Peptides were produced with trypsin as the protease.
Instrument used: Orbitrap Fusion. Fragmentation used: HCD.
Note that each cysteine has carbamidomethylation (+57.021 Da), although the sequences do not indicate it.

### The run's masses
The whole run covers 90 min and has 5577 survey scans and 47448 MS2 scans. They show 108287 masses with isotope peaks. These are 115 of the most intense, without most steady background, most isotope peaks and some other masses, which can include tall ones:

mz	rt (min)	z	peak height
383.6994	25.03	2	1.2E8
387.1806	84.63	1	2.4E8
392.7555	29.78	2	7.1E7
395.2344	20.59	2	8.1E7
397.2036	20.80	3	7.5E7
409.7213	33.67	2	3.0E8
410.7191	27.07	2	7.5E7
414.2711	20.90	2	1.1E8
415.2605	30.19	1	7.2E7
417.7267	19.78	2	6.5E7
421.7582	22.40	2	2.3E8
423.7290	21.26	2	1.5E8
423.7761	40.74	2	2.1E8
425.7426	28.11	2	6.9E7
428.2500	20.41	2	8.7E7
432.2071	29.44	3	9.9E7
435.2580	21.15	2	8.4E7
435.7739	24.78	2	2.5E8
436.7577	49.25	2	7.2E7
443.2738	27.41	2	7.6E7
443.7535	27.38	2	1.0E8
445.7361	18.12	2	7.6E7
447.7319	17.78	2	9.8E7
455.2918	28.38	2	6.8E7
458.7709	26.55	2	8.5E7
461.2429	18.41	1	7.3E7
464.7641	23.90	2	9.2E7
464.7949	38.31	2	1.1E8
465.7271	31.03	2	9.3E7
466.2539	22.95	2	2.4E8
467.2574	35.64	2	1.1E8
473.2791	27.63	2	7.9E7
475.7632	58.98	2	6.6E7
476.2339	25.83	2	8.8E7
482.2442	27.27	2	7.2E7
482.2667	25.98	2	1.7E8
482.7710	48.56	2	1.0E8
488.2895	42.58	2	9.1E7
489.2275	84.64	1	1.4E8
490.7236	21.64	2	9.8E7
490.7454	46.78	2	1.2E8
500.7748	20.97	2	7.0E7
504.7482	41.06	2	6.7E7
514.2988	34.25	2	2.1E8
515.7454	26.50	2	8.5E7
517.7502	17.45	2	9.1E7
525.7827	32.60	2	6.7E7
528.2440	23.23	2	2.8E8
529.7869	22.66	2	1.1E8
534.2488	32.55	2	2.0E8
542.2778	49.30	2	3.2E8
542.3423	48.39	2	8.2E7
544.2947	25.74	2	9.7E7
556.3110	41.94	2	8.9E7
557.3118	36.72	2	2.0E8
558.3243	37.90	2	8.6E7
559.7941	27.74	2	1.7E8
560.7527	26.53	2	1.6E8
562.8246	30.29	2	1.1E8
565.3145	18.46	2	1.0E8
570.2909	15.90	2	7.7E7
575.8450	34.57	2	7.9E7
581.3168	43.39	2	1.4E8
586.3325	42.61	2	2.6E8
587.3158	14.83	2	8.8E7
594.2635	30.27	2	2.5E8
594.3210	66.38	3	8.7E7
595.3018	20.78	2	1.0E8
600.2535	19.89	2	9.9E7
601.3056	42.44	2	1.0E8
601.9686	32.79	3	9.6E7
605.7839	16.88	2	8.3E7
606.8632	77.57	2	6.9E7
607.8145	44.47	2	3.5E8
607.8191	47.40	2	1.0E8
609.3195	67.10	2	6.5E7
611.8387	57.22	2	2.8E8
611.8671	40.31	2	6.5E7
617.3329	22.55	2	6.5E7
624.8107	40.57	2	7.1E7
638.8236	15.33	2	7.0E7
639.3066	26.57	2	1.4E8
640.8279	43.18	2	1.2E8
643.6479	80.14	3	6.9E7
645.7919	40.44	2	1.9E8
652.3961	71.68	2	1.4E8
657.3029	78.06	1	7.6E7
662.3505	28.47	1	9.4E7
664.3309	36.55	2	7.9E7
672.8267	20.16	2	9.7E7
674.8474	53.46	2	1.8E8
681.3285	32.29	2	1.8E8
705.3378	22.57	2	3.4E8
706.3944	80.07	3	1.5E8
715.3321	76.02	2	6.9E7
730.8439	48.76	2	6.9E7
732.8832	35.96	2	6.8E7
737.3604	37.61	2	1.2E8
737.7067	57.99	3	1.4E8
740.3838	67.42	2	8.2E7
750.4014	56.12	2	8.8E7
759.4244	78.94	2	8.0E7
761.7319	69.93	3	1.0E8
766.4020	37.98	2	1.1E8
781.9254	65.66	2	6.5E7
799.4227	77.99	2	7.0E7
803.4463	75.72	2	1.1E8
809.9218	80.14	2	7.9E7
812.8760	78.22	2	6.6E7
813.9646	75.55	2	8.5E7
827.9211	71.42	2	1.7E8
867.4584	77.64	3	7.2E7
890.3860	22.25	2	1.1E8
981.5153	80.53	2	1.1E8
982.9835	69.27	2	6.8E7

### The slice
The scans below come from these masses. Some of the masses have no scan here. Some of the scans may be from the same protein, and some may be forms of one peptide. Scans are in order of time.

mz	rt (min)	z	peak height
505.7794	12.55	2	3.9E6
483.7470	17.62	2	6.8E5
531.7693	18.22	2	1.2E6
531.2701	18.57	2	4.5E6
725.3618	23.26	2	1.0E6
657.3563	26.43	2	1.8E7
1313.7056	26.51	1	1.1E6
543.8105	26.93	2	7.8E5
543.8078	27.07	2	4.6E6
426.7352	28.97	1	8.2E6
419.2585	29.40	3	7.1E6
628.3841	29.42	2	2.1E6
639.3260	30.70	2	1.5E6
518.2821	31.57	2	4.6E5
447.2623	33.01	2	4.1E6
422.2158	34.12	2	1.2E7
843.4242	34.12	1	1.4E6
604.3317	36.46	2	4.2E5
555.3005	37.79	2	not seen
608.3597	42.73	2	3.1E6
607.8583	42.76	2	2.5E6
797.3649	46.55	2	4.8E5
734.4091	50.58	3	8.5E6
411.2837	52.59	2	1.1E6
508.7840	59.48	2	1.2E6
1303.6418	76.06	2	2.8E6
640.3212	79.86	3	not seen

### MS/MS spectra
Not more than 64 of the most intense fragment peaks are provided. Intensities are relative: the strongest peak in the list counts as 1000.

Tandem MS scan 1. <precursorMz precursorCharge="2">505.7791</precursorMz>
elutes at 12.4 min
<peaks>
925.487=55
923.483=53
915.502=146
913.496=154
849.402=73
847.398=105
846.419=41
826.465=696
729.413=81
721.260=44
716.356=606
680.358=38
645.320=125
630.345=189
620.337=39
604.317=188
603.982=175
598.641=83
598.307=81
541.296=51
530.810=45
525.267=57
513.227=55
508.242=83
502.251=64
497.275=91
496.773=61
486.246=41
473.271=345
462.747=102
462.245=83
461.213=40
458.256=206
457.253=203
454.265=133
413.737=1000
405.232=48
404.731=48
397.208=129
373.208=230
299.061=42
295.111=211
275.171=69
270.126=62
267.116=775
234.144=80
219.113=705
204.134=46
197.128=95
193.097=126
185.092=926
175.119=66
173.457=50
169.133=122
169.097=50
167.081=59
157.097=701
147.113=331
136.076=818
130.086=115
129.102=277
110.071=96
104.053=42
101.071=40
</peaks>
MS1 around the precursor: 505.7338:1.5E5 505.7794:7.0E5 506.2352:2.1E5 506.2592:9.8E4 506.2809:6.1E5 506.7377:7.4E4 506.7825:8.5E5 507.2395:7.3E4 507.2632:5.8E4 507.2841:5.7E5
Fragment annotation:
413.737 y7++
185.092 b2
157.097 a2
826.465 y7
147.113 y1
129.102 y1-H2O
373.208 y3
457.253 y8++
630.345 y5
913.496 y8
454.265 PVKE internal
169.133 PV-CO internal
130.086 y1-NH3
197.128 PV internal
729.413 y6
502.251 y4
496.773 p-H2O++
167.081 b2-H2O
405.232 y7-H2O++ 13C
404.731 y7-H2O++
620.337 b6-H2O
680.358 PVKEPE internal
Candidate peptides:
#1 PSPVKEPEK, 99%

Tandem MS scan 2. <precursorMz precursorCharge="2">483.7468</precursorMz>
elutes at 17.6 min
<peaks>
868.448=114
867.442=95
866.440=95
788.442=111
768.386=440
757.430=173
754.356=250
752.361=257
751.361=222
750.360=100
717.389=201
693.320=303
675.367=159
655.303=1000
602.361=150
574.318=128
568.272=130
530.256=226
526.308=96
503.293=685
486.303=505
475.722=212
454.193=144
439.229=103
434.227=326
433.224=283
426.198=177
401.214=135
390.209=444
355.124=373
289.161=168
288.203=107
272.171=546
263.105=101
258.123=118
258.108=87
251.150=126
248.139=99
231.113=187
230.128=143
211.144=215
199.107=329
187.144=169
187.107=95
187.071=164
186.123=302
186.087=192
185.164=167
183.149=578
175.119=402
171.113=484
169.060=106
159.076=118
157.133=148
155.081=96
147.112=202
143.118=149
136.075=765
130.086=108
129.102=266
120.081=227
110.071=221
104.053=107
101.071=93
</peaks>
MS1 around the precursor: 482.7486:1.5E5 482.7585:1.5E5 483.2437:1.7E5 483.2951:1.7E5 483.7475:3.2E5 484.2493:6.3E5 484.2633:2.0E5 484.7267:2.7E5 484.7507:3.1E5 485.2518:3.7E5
Fragment annotation:
655.303 y5
136.075 imm(Y)
171.113 a2
768.386 y6
175.119 y1
199.107 b2
433.224 y7++
751.361 y6-NH3
568.272 y4
439.229 y3
Candidate peptides:
#1 TPISEYTR, 99%

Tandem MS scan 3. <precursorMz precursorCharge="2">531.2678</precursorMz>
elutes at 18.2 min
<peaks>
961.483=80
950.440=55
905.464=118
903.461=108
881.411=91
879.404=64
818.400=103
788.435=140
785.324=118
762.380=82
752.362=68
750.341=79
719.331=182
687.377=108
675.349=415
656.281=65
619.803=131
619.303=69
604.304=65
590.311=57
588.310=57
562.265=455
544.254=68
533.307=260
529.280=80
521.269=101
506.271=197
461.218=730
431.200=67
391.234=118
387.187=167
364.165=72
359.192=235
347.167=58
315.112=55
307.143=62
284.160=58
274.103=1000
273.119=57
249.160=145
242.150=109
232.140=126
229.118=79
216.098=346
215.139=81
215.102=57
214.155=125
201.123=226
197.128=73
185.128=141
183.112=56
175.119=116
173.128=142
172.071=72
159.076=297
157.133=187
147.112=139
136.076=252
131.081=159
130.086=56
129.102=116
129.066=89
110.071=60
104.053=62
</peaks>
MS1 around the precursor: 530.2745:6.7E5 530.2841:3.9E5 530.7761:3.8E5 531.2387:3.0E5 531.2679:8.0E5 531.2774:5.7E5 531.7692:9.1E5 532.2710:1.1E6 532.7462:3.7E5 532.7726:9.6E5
Fragment annotation:
274.103 b3
461.218 y4
562.265 y5
675.349 y6
159.076 b2
359.192 a4
201.123 DI-CO internal
387.187 b4
131.081 a2
788.435 y7
147.112 y1
129.102 y1-H2O
903.461 y8
215.139 LT internal
229.118 DI internal
197.128 LT-H2O internal
364.165 y3
544.254 y5-H2O
307.143 y2
130.086 y1-NH3
315.112 PGC internal
Candidate peptides:
#1 TGDILTPGCK, 99%

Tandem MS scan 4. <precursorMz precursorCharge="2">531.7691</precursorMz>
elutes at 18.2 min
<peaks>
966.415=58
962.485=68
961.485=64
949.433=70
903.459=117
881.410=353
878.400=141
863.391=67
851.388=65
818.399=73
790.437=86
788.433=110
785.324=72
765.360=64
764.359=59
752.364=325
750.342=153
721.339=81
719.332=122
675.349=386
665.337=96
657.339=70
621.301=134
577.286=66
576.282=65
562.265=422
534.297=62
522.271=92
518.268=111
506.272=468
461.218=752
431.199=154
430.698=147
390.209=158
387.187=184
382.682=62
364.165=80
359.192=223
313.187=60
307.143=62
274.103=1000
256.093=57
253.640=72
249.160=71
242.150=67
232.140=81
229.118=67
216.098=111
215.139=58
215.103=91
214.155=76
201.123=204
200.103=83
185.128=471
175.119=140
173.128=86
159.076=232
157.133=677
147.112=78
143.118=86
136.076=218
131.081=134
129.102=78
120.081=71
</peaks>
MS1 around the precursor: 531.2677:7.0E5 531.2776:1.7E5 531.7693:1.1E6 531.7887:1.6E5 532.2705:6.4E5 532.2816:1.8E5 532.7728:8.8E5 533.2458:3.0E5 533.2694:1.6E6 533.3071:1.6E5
Fragment annotation:
274.103 b3
461.218 y4
562.265 y5
675.349 y6
159.076 b2
359.192 a4
387.187 b4
131.081 a2
903.459 y8
788.433 y7
364.165 y3
129.102 y1-H2O
147.112 y1
657.339 y6-H2O
307.143 y2
256.093 b3-H2O
Candidate peptides:
#1 TGDILTPGCK as its M+1 isotope, 99%

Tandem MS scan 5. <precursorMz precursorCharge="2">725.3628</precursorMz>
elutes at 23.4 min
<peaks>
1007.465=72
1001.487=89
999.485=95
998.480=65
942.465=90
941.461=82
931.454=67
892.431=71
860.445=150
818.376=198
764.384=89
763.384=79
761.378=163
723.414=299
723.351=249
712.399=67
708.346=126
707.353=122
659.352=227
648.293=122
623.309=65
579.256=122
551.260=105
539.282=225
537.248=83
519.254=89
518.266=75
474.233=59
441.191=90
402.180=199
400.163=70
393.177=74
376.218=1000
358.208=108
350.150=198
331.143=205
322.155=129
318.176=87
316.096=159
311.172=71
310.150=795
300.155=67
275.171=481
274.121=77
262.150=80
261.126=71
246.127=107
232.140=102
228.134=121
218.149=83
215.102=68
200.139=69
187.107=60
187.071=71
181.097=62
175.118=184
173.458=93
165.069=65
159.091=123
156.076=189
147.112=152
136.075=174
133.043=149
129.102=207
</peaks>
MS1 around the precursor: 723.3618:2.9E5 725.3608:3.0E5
Fragment annotation:
175.118 y1
133.043 imm(C(cam))
232.140 y2
999.485 b9 13C
300.155 b3
998.480 b9
Candidate peptides:
#1 VEAPDLCGRFAGR as its M+2 isotope, 45%

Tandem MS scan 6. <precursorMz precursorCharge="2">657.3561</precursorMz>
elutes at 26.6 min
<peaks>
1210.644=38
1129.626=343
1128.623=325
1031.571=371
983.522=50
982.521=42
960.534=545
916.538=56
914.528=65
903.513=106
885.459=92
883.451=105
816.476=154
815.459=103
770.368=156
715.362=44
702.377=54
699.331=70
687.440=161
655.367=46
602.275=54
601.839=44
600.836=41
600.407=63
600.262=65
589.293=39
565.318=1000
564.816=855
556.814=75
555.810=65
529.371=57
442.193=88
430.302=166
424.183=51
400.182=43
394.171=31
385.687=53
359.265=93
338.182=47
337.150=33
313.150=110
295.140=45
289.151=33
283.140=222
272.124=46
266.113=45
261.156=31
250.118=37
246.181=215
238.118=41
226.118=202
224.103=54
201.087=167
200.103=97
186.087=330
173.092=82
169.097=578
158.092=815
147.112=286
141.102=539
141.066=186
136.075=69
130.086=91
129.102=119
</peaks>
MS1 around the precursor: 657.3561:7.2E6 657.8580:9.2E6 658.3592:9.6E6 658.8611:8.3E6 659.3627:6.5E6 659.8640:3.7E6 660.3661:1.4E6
Fragment annotation:
565.318 y12++ 13C
564.816 y12++
158.092 a2
169.097 AP internal
960.534 y10
141.102 AP-CO internal
1031.571 y11
1129.626 y12 13C
186.087 b2
1128.623 y12
147.112 y1
283.140 b3
246.181 y2
226.118 PAG internal
430.302 y4
687.440 y7
816.476 y8
129.102 y1-H2O
313.150 PAGS internal
903.513 y9
359.265 y3
130.086 y1-NH3
442.193 PAGSE internal
555.810 y12-H2O++
600.407 y6
529.371 y5
266.113 b3-NH3
337.150 b4-NH3
394.171 b5-NH3
Candidate peptides:
#1 NAPAGSESAVALVK, 99%
Apparently also in the isolation window: AEAQVIIEQANK [z=2] - b2 201.087, y2 261.156, b3 272.124, b4 400.182, y5 589.293, y6 702.377, y7 815.459, y8 914.528, b9 982.521

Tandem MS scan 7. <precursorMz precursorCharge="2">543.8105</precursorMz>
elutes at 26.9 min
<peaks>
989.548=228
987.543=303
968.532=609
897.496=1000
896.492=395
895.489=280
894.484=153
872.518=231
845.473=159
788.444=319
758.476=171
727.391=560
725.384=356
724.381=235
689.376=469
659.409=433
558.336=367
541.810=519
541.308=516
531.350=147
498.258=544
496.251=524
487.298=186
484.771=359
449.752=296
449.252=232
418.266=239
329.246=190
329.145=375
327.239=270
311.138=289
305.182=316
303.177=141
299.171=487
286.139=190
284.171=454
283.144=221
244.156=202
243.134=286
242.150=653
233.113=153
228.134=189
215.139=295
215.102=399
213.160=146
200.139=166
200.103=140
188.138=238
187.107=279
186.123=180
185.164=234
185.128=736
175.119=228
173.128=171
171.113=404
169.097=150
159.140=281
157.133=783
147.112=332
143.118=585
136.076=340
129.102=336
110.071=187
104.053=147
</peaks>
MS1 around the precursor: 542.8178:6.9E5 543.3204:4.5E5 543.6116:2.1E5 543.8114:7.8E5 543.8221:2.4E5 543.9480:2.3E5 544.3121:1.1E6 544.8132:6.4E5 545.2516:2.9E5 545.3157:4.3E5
Fragment annotation:
143.118 a2
541.308 y5-NH3
299.171 b3
689.376 y6
171.113 b2
558.336 y5
788.444 y7
987.543 y9
175.119 y1
487.298 y4
894.484 b9-H2O
104.053 imm(M)
303.177 y2
Candidate peptides:
#1 VAQVMAAIQR, 98%
Apparently also in the isolation window: VDNVQILSAK [z=2] - y1 147.112, b2 215.102, y3 305.182, b3 329.145, y4 418.266, y5 531.350, y6 659.409, y7 758.476, y8 872.518

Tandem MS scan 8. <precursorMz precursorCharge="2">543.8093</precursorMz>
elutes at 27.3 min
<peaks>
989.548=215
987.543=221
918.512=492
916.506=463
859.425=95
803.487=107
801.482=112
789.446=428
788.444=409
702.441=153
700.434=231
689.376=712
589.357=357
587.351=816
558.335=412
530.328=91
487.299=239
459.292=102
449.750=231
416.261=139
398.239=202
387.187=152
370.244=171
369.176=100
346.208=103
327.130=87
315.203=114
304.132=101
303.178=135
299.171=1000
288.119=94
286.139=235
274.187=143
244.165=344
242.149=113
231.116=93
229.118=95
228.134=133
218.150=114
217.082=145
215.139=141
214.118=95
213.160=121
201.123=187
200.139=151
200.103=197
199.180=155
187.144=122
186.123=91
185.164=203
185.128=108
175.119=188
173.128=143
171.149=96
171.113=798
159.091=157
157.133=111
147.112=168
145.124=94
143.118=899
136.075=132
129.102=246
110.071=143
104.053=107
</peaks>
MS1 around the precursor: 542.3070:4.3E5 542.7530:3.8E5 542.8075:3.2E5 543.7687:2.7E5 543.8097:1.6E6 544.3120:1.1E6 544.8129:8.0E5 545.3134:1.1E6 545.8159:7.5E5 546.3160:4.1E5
Same precursor as scan 7 and at about the same time. The peaks in common include scan 7's b3, y1, y2, y4, y5, y6, y7 and y9.
Fragment annotation:
299.171 b3
143.118 a2
171.113 b2
689.376 y6
916.506 y8
558.335 y5
788.444 y7
487.299 y4
987.543 y9
398.239 b4
200.103 AQ internal
175.119 y1
370.244 a4
200.139 QV-CO internal
416.261 y3
303.178 y2
228.134 QV internal
242.149 IQ internal
157.133 AI-CO internal
185.128 AI internal
104.053 imm(M)
231.116 VM internal
Candidate peptides:
#1 VAQVMAAIQR, 99%

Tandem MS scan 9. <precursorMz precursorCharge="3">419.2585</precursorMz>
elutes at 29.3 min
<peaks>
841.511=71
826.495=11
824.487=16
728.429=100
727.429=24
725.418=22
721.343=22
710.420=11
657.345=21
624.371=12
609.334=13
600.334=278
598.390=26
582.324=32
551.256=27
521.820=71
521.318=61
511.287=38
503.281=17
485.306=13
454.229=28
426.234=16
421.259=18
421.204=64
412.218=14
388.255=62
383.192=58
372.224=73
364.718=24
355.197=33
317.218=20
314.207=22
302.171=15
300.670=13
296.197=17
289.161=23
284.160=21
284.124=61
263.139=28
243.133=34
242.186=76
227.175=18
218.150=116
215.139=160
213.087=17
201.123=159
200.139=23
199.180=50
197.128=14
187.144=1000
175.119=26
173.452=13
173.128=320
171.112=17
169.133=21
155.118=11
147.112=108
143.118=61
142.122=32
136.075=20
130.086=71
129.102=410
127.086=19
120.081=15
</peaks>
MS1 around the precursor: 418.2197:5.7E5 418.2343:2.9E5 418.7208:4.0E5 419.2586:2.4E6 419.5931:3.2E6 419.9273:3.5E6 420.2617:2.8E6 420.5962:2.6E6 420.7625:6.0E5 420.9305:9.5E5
Fragment annotation:
187.144 a2
129.102 y1-H2O
600.334 y6
215.139 b2
201.123 y2-NH3
218.150 y2
147.112 y1
728.429 y7
242.186 IK internal
841.511 y8
521.820 y10++ 13C
130.086 y1-NH3
388.255 y4
284.124 PDA internal
521.318 y10++
143.118 AV-CO internal
383.192 PDAV internal
199.180 II-CO internal
582.324 y6-H2O
454.229 PDAVA internal
364.718 y7++
200.139 y2-H2O
314.207 LSI internal
284.160 b3-H2O
317.218 y3
421.259 y8++
227.175 II internal
171.112 AV internal
296.197 LSI-H2O internal
213.087 PD internal
503.281 y5
824.487 y8-NH3
302.171 b3
197.128 b2-H2O
412.218 KPDA internal
300.670 y6++
710.420 y7-H2O
Candidate peptides:
#1 TLSIIKPDAVAK, 99%

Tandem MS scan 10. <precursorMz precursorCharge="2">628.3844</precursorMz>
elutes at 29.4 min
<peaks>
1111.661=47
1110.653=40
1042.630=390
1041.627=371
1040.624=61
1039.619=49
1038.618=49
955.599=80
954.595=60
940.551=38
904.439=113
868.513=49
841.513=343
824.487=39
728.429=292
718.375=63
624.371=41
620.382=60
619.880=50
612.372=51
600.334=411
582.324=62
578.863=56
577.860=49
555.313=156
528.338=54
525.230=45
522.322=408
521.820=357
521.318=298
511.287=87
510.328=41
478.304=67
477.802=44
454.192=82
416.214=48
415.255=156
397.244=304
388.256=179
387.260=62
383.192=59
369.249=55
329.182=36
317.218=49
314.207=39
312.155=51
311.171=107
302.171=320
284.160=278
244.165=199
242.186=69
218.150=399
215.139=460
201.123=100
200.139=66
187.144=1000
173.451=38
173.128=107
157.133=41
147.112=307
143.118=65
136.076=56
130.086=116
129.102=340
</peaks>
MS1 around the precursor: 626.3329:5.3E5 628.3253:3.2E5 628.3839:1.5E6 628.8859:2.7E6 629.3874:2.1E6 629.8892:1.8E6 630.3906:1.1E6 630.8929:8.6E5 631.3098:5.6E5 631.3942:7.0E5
The same neutral mass as scan 9, at another charge and at about the same time. Shared peaks include that scan's y1, y2, y3, y4, y6, y7, y8 and y10++.
Fragment annotation:
187.144 a2
215.139 b2
600.334 y6
522.322 y10++ 13C2
218.150 y2
1042.630 y10 13C
1041.627 y10
521.820 y10++ 13C
841.513 y8
129.102 y1-H2O
302.171 b3
147.112 y1
397.244 b4-H2O
521.318 y10++
728.429 y7
284.160 b3-H2O
388.256 y4
415.255 b4
130.086 y1-NH3
201.123 y2-NH3
242.186 IK internal
200.139 y2-H2O
582.324 y6-H2O
387.260 a4
1040.624 b10 13C2
954.595 y9
383.192 PDAV internal
528.338 b5
577.860 y11++
317.218 y3
1039.619 b10 13C
868.513 b8
1038.618 b10
477.802 y9++
510.328 b5-H2O
824.487 y8-NH3
314.207 LSI internal
Candidate peptides:
#1 TLSIIKPDAVAK, 99%

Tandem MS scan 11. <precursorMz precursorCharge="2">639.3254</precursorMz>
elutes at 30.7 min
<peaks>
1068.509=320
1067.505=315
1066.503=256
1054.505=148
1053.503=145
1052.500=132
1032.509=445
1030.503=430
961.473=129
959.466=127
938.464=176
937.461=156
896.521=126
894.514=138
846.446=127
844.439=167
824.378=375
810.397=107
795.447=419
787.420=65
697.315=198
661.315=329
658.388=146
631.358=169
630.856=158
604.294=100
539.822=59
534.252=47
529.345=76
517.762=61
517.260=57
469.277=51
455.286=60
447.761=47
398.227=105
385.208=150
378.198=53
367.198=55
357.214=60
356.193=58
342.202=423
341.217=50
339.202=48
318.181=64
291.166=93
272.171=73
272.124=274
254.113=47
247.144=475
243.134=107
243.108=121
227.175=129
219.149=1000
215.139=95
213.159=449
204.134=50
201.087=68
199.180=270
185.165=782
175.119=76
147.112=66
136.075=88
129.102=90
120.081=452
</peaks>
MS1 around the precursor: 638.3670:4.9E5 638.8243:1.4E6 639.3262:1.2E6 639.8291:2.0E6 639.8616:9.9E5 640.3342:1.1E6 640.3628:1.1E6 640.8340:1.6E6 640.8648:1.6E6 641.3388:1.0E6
Fragment annotation:
219.149 a2
247.144 b2
120.081 imm(F)
1030.503 y10
959.466 y9
129.102 y1-H2O
147.112 y1
318.181 b3
378.198 y7-H2O++
Candidate peptides:
#1 FVAEGPTDAELK as its M+1 isotope, 30%

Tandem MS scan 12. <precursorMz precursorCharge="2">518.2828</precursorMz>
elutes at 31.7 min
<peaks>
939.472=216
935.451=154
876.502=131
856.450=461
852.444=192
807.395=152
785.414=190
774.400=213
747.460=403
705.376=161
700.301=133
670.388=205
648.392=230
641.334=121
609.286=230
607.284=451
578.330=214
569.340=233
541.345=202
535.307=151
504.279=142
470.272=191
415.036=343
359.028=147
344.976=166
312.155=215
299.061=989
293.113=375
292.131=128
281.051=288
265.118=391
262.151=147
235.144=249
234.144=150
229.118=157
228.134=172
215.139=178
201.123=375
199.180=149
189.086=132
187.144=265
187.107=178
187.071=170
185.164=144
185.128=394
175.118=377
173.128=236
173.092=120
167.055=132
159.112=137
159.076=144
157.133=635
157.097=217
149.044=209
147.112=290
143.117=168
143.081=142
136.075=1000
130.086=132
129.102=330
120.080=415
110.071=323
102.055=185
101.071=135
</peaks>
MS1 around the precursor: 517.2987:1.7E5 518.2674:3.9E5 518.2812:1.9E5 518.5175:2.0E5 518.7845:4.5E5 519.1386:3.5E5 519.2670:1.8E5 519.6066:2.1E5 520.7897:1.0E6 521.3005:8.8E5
Fragment annotation: nothing assigned
Candidate peptides: no reliable match

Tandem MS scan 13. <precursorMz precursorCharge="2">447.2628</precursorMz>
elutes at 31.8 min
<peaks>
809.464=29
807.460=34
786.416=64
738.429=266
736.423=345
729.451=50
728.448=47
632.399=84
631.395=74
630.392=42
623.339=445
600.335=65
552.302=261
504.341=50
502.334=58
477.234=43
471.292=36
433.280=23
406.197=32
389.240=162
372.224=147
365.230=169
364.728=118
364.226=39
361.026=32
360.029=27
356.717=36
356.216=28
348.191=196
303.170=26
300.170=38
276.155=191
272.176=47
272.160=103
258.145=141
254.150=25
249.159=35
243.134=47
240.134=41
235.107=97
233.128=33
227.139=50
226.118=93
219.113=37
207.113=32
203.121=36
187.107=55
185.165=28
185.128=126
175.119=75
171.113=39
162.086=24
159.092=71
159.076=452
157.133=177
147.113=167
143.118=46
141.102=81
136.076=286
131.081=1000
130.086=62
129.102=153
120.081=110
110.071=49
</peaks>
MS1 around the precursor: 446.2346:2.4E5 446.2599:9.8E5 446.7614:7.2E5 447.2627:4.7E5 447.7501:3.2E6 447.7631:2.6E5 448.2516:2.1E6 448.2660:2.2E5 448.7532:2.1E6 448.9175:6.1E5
Fragment annotation:
131.081 a2
159.076 b2
147.113 y1
129.102 y1-H2O
272.160 b3
159.092 imm(W)
130.086 y1-NH3
471.292 b5
254.150 b3-H2O
Candidate peptides:
#1 TGLAKSWK as its M+3 isotope, 35%

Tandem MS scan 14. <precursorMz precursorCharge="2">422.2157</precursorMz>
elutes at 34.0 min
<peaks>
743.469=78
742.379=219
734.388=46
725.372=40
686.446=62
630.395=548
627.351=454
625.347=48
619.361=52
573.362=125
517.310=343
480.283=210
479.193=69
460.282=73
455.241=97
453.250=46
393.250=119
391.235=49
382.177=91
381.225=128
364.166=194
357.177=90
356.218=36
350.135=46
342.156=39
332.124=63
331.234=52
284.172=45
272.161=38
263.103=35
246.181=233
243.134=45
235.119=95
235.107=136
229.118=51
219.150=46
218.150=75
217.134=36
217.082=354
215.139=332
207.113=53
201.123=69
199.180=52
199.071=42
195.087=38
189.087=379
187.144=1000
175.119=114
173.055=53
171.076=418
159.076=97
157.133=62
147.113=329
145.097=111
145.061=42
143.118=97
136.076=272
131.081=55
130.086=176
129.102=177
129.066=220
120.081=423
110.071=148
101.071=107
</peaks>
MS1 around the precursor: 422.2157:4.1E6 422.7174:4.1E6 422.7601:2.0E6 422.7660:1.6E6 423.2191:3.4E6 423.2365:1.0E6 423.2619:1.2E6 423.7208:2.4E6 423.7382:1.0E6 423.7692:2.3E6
Fragment annotation:
627.351 y5
120.081 imm(F)
189.087 a2
217.082 b2
147.113 y1
246.181 y2
742.379 y6
480.283 y4
364.166 FSF-H2O internal
129.102 y1-H2O
130.086 y1-NH3
393.250 y3
382.177 FSF internal
332.124 DFS-H2O internal
350.135 DFS internal
199.071 b2-H2O
Candidate peptides:
#1 TDFSFVK, 99%
Apparently also in the isolation window: TGLLEIAK [z=2] - b2 159.076, y2 218.150, b3 272.161, y3 331.234, y5 573.362, y6 686.446, y7 743.469

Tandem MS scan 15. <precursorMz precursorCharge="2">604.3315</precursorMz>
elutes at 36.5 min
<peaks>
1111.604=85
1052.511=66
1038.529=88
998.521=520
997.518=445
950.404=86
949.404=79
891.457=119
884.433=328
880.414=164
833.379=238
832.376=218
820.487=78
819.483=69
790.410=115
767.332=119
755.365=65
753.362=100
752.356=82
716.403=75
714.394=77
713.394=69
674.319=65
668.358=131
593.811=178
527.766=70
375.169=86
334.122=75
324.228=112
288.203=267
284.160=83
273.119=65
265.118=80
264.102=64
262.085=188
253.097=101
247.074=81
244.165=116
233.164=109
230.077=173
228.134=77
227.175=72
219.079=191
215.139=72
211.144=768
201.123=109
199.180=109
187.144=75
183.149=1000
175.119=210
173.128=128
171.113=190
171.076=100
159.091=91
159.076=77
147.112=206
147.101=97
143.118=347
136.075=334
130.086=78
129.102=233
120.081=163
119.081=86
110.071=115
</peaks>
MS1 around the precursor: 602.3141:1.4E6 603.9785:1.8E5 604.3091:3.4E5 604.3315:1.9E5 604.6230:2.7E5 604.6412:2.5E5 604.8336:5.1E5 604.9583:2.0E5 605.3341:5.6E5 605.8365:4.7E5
Fragment annotation:
183.149 a2
211.144 b2
998.521 y9 13C
997.518 y9
136.075 imm(Y)
884.433 y8
129.102 y1-H2O
147.112 y1
668.358 y6
324.228 b3
130.086 y1-NH3
Candidate peptides:
#1 PIISEYSGTIK, 99%

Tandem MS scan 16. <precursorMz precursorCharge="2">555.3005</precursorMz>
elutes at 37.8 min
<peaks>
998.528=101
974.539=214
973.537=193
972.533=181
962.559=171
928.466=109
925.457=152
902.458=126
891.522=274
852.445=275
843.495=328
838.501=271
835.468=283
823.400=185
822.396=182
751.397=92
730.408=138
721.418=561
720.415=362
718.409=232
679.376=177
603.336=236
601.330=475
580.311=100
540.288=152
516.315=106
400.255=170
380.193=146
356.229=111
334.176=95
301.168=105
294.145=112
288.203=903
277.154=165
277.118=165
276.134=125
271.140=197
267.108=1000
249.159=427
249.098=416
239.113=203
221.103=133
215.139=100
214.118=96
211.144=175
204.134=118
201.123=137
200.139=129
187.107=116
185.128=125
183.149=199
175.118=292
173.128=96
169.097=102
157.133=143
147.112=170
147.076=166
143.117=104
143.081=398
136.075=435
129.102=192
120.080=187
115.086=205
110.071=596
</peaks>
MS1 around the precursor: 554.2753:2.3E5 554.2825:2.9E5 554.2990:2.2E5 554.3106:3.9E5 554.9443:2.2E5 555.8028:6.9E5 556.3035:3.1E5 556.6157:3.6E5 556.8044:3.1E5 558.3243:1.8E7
Fragment annotation:
267.108 b2
288.203 y2
110.071 imm(H)
249.098 b2-H2O
843.495 y7
175.118 y1
974.539 y8 13C2
239.113 a2
973.537 y8 13C
823.400 b7 13C
822.396 b7
972.533 y8
380.193 b3
730.408 y6
516.315 y4
Candidate peptides:
#1 HEIVDLDLR, 99%

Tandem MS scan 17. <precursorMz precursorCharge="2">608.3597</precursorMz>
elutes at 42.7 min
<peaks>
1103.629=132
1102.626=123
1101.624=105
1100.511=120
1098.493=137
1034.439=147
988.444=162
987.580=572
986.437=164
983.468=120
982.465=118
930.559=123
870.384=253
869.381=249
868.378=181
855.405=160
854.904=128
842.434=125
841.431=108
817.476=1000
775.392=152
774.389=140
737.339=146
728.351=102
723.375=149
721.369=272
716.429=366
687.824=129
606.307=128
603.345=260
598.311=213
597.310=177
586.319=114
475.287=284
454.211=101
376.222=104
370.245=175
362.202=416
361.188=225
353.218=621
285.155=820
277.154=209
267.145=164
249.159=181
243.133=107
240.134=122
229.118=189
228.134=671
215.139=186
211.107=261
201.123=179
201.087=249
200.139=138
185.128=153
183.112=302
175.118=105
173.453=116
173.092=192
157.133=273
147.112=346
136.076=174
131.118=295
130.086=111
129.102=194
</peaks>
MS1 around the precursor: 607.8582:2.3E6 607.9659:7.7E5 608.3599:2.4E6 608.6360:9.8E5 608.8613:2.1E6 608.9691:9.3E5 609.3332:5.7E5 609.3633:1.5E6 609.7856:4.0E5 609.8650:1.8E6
Fragment annotation:
817.476 y7
285.155 b3
228.134 b2
987.580 y9
362.202 y3
716.429 y6
147.112 y1
183.112 LS-H2O internal
475.287 y4
211.107 b2-NH3
603.345 y5
129.102 y1-H2O
215.139 LT internal
201.123 LS internal
267.145 b3-H2O
200.139 a2
1103.629 y10 13C2
1102.626 y10 13C
930.559 y8
586.319 y5-NH3
130.086 y1-NH3
1101.624 y10
Candidate peptides:
#1 LNGLTLQLSQK as its M+1 isotope, 99%

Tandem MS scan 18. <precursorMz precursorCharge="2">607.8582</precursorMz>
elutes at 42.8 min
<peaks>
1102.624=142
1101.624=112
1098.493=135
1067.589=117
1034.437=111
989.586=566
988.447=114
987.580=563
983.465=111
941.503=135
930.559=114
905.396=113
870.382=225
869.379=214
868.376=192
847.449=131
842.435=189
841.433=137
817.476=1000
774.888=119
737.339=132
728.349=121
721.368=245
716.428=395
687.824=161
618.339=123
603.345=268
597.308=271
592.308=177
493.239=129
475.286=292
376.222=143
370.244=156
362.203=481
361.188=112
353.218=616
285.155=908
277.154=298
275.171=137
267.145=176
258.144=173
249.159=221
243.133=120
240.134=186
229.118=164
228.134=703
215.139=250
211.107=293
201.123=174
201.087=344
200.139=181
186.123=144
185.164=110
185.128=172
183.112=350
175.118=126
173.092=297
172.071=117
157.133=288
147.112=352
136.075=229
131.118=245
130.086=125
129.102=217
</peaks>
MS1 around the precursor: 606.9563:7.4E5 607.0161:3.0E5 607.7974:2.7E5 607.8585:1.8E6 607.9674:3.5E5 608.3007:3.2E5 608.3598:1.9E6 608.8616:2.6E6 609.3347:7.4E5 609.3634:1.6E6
Fragment annotation:
817.476 y7
285.155 b3
228.134 b2
987.580 y9
362.203 y3
716.428 y6
147.112 y1
183.112 LS-H2O internal
211.107 b2-NH3
475.286 y4
603.345 y5
215.139 LT internal
129.102 y1-H2O
200.139 a2
267.145 b3-H2O
201.123 LS internal
258.144 y2-NH3
1102.624 y10 13C
275.171 y2
130.086 y1-NH3
172.071 NG internal
930.559 y8
1101.624 y10
Candidate peptides:
#1 LNGLTLQLSQK, 99%

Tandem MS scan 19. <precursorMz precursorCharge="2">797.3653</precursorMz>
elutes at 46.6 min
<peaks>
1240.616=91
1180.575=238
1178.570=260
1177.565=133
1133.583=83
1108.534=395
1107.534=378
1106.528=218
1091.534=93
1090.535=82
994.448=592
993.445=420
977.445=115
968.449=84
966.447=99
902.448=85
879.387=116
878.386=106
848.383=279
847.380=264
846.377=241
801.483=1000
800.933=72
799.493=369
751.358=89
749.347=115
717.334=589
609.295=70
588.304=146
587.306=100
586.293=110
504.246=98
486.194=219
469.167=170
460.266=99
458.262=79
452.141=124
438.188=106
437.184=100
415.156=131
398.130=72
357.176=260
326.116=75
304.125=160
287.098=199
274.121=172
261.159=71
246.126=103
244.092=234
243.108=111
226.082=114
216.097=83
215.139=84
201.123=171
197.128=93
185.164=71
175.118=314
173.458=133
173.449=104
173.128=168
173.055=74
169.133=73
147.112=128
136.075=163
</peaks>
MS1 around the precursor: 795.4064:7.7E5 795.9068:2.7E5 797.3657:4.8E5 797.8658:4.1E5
Fragment annotation:
994.448 y8 13C
717.334 y6
993.445 y8
1108.534 y9 13C2
1107.534 y9 13C
175.118 y1
848.383 y7 13C2
847.380 y7 13C
1178.570 y10 13C
846.377 y7
486.194 b5
1106.528 y9
287.098 b3
469.167 b5-NH3
1177.565 y10
415.156 b4
173.055 b2
398.130 b4-NH3
Candidate peptides:
#1 DGNQALFEPMNAER as its M+2 isotope, 99%

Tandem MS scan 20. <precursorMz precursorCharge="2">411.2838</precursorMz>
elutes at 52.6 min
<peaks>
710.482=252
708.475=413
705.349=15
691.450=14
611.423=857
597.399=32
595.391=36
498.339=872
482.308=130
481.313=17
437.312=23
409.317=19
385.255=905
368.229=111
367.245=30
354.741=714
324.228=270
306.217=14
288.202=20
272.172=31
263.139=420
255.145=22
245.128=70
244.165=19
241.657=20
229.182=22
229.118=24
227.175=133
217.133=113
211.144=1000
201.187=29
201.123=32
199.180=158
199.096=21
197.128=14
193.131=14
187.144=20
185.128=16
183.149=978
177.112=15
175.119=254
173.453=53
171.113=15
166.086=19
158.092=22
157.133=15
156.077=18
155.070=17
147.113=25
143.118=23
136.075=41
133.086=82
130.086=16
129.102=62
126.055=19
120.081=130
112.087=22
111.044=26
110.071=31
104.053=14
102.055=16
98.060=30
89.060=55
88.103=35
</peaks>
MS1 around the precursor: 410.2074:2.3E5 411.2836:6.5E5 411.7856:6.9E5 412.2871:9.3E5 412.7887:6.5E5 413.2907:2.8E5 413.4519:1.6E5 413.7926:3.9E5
Fragment annotation:
211.144 b2
183.149 a2
385.255 y3
498.339 y4
611.423 y5
354.741 y6++
708.475 y6
324.228 b3
175.119 y1
199.180 LL-CO internal
227.175 LL internal
368.229 y3-NH3
367.245 y3-H2O
437.312 b4
112.087 imm(R-NH3)
158.092 y1-NH3
288.202 y2
409.317 a4
481.313 y4-NH3
193.131 b2-H2O
306.217 y5++
691.450 y6-NH3
Candidate peptides:
#1 LPLLPLR, 99%

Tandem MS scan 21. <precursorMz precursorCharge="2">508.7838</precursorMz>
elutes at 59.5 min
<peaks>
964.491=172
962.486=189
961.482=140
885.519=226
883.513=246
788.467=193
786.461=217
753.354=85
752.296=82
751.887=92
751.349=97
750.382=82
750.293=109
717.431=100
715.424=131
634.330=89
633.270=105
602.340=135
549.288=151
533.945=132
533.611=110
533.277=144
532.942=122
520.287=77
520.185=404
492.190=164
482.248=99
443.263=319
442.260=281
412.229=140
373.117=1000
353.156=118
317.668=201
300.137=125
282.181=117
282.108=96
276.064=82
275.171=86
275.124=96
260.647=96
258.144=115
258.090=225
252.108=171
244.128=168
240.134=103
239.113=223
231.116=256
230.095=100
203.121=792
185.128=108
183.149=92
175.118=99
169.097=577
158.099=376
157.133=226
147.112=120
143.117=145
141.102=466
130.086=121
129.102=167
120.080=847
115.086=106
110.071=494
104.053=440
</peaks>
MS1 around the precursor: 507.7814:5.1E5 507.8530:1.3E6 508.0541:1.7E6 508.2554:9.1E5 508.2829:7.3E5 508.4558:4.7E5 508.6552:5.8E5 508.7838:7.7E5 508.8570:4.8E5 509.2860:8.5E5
Fragment annotation:
104.053 imm(M)
442.260 y7++
883.513 y7
786.461 y6
602.340 y4
715.424 y5
300.137 b3
175.118 y1
Candidate peptides:
#1 MPALQLWR as its M+2 isotope, 85%

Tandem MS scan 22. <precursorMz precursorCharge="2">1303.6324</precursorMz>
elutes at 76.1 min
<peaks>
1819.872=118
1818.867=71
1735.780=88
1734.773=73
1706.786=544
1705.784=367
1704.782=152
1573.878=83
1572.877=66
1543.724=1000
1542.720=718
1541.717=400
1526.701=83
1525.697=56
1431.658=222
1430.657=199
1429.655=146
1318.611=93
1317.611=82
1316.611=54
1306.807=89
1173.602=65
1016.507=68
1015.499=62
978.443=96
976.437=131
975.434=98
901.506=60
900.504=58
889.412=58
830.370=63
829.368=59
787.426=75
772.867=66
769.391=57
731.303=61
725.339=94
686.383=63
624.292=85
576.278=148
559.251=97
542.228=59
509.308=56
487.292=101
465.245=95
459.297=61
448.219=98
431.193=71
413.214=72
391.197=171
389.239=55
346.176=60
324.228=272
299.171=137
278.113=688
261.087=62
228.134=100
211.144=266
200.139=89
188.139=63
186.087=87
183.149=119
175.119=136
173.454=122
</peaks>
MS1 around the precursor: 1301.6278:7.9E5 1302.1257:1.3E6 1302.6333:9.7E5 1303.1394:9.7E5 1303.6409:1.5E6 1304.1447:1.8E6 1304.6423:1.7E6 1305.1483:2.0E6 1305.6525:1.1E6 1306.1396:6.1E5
Fragment annotation:
278.113 b2
324.228 PLI internal
391.197 b3
576.278 b5
299.171 IGQ internal
175.119 y1
976.437 y8 13C
487.292 PLIY internal
448.219 b4
975.434 y8
559.251 b5-NH3
725.339 y6
1318.611 y11 13C2
624.292 y5
1317.611 y11 13C
413.214 NIGQ internal
431.193 b4-NH3
261.087 b2-NH3
769.391 b7-NH3
1316.611 y11
Candidate peptides:
#1 YNIGQPLIYPQ[Deamidated]NNLSYTGNFMR as its M+2 isotope, 60%
#2 YNIGQPLIYPQNN[Deamidated]LSYTGNFMR as its M+2 isotope, 15%
#3 YNIGQPLIYPQN[Deamidated]NLSYTGNFMR as its M+2 isotope, 10%

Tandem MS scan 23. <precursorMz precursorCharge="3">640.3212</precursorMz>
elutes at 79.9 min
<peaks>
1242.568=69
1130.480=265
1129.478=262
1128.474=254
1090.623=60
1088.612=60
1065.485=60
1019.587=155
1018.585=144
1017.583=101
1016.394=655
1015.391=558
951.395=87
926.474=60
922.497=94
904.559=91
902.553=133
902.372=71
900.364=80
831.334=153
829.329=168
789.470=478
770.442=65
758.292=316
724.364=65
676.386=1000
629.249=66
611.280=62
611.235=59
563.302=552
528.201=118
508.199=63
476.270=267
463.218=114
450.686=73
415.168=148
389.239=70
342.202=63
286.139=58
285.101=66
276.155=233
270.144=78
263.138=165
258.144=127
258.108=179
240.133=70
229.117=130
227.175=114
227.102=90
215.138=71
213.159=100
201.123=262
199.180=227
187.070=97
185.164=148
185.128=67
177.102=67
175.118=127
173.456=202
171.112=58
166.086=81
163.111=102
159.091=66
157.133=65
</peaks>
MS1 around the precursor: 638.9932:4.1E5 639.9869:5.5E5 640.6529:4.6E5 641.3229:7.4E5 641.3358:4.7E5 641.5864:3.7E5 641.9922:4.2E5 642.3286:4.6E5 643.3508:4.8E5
Fragment annotation:
676.386 y6
1016.394 b9 13C
1015.391 b9
563.302 y5
789.470 y7
758.292 b6
476.270 y4
1130.480 b10 13C2
1129.478 b10 13C
201.123 IS internal
1128.474 b10
276.155 y2
199.180 LI-CO internal
258.108 AAD internal
829.329 b7
1019.587 y9 13C2
415.168 b7++
1018.585 y9 13C
902.553 y8
229.117 DL internal
258.144 y2-H2O
528.201 b4
227.175 LI internal
1017.583 y9
187.070 AD internal
951.395 b9-CH4SO
900.364 b8
450.686 b8++
389.239 y3
285.101 b2
629.249 b5
159.091 imm(W)
508.199 b9++
342.202 DLI internal
1088.612 y10
611.235 b5-H2O
Candidate peptides:
#1 HM[Oxidation]GWTEAADLIISSIEK as its M+2 isotope, 99%

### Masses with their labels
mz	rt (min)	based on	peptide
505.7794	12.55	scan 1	PSPVKEPEK
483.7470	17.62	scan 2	TPISEYTR
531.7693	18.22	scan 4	TGDILTPGCK as its M+1 isotope
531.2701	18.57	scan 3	TGDILTPGCK
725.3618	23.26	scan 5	VEAPDLCGRFAGR as its M+2 isotope (only a guess)
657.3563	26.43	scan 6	NAPAGSESAVALVK
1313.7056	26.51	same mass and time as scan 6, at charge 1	NAPAGSESAVALVK
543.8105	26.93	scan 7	VAQVMAAIQR
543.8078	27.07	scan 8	VAQVMAAIQR
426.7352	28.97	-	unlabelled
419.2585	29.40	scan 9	TLSIIKPDAVAK
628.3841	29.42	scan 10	TLSIIKPDAVAK
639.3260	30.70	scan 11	FVAEGPTDAELK as its M+1 isotope (only a guess)
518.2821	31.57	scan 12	unlabelled
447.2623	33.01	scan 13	TGLAKSWK as its M+3 isotope (only a guess)
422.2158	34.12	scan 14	TDFSFVK
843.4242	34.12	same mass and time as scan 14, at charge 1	TDFSFVK
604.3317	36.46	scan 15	PIISEYSGTIK
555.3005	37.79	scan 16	HEIVDLDLR
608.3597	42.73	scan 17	LNGLTLQLSQK as its M+1 isotope
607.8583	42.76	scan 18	LNGLTLQLSQK
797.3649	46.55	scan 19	DGNQALFEPMNAER as its M+2 isotope
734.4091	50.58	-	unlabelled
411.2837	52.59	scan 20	LPLLPLR
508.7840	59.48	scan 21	MPALQLWR as its M+2 isotope
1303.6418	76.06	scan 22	YNIGQPLIYPQ[Deamidated]NNLSYTGNFMR as its M+2 isotope (uncertain)
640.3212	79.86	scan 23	HM[Oxidation]GWTEAADLIISSIEK as its M+2 isotope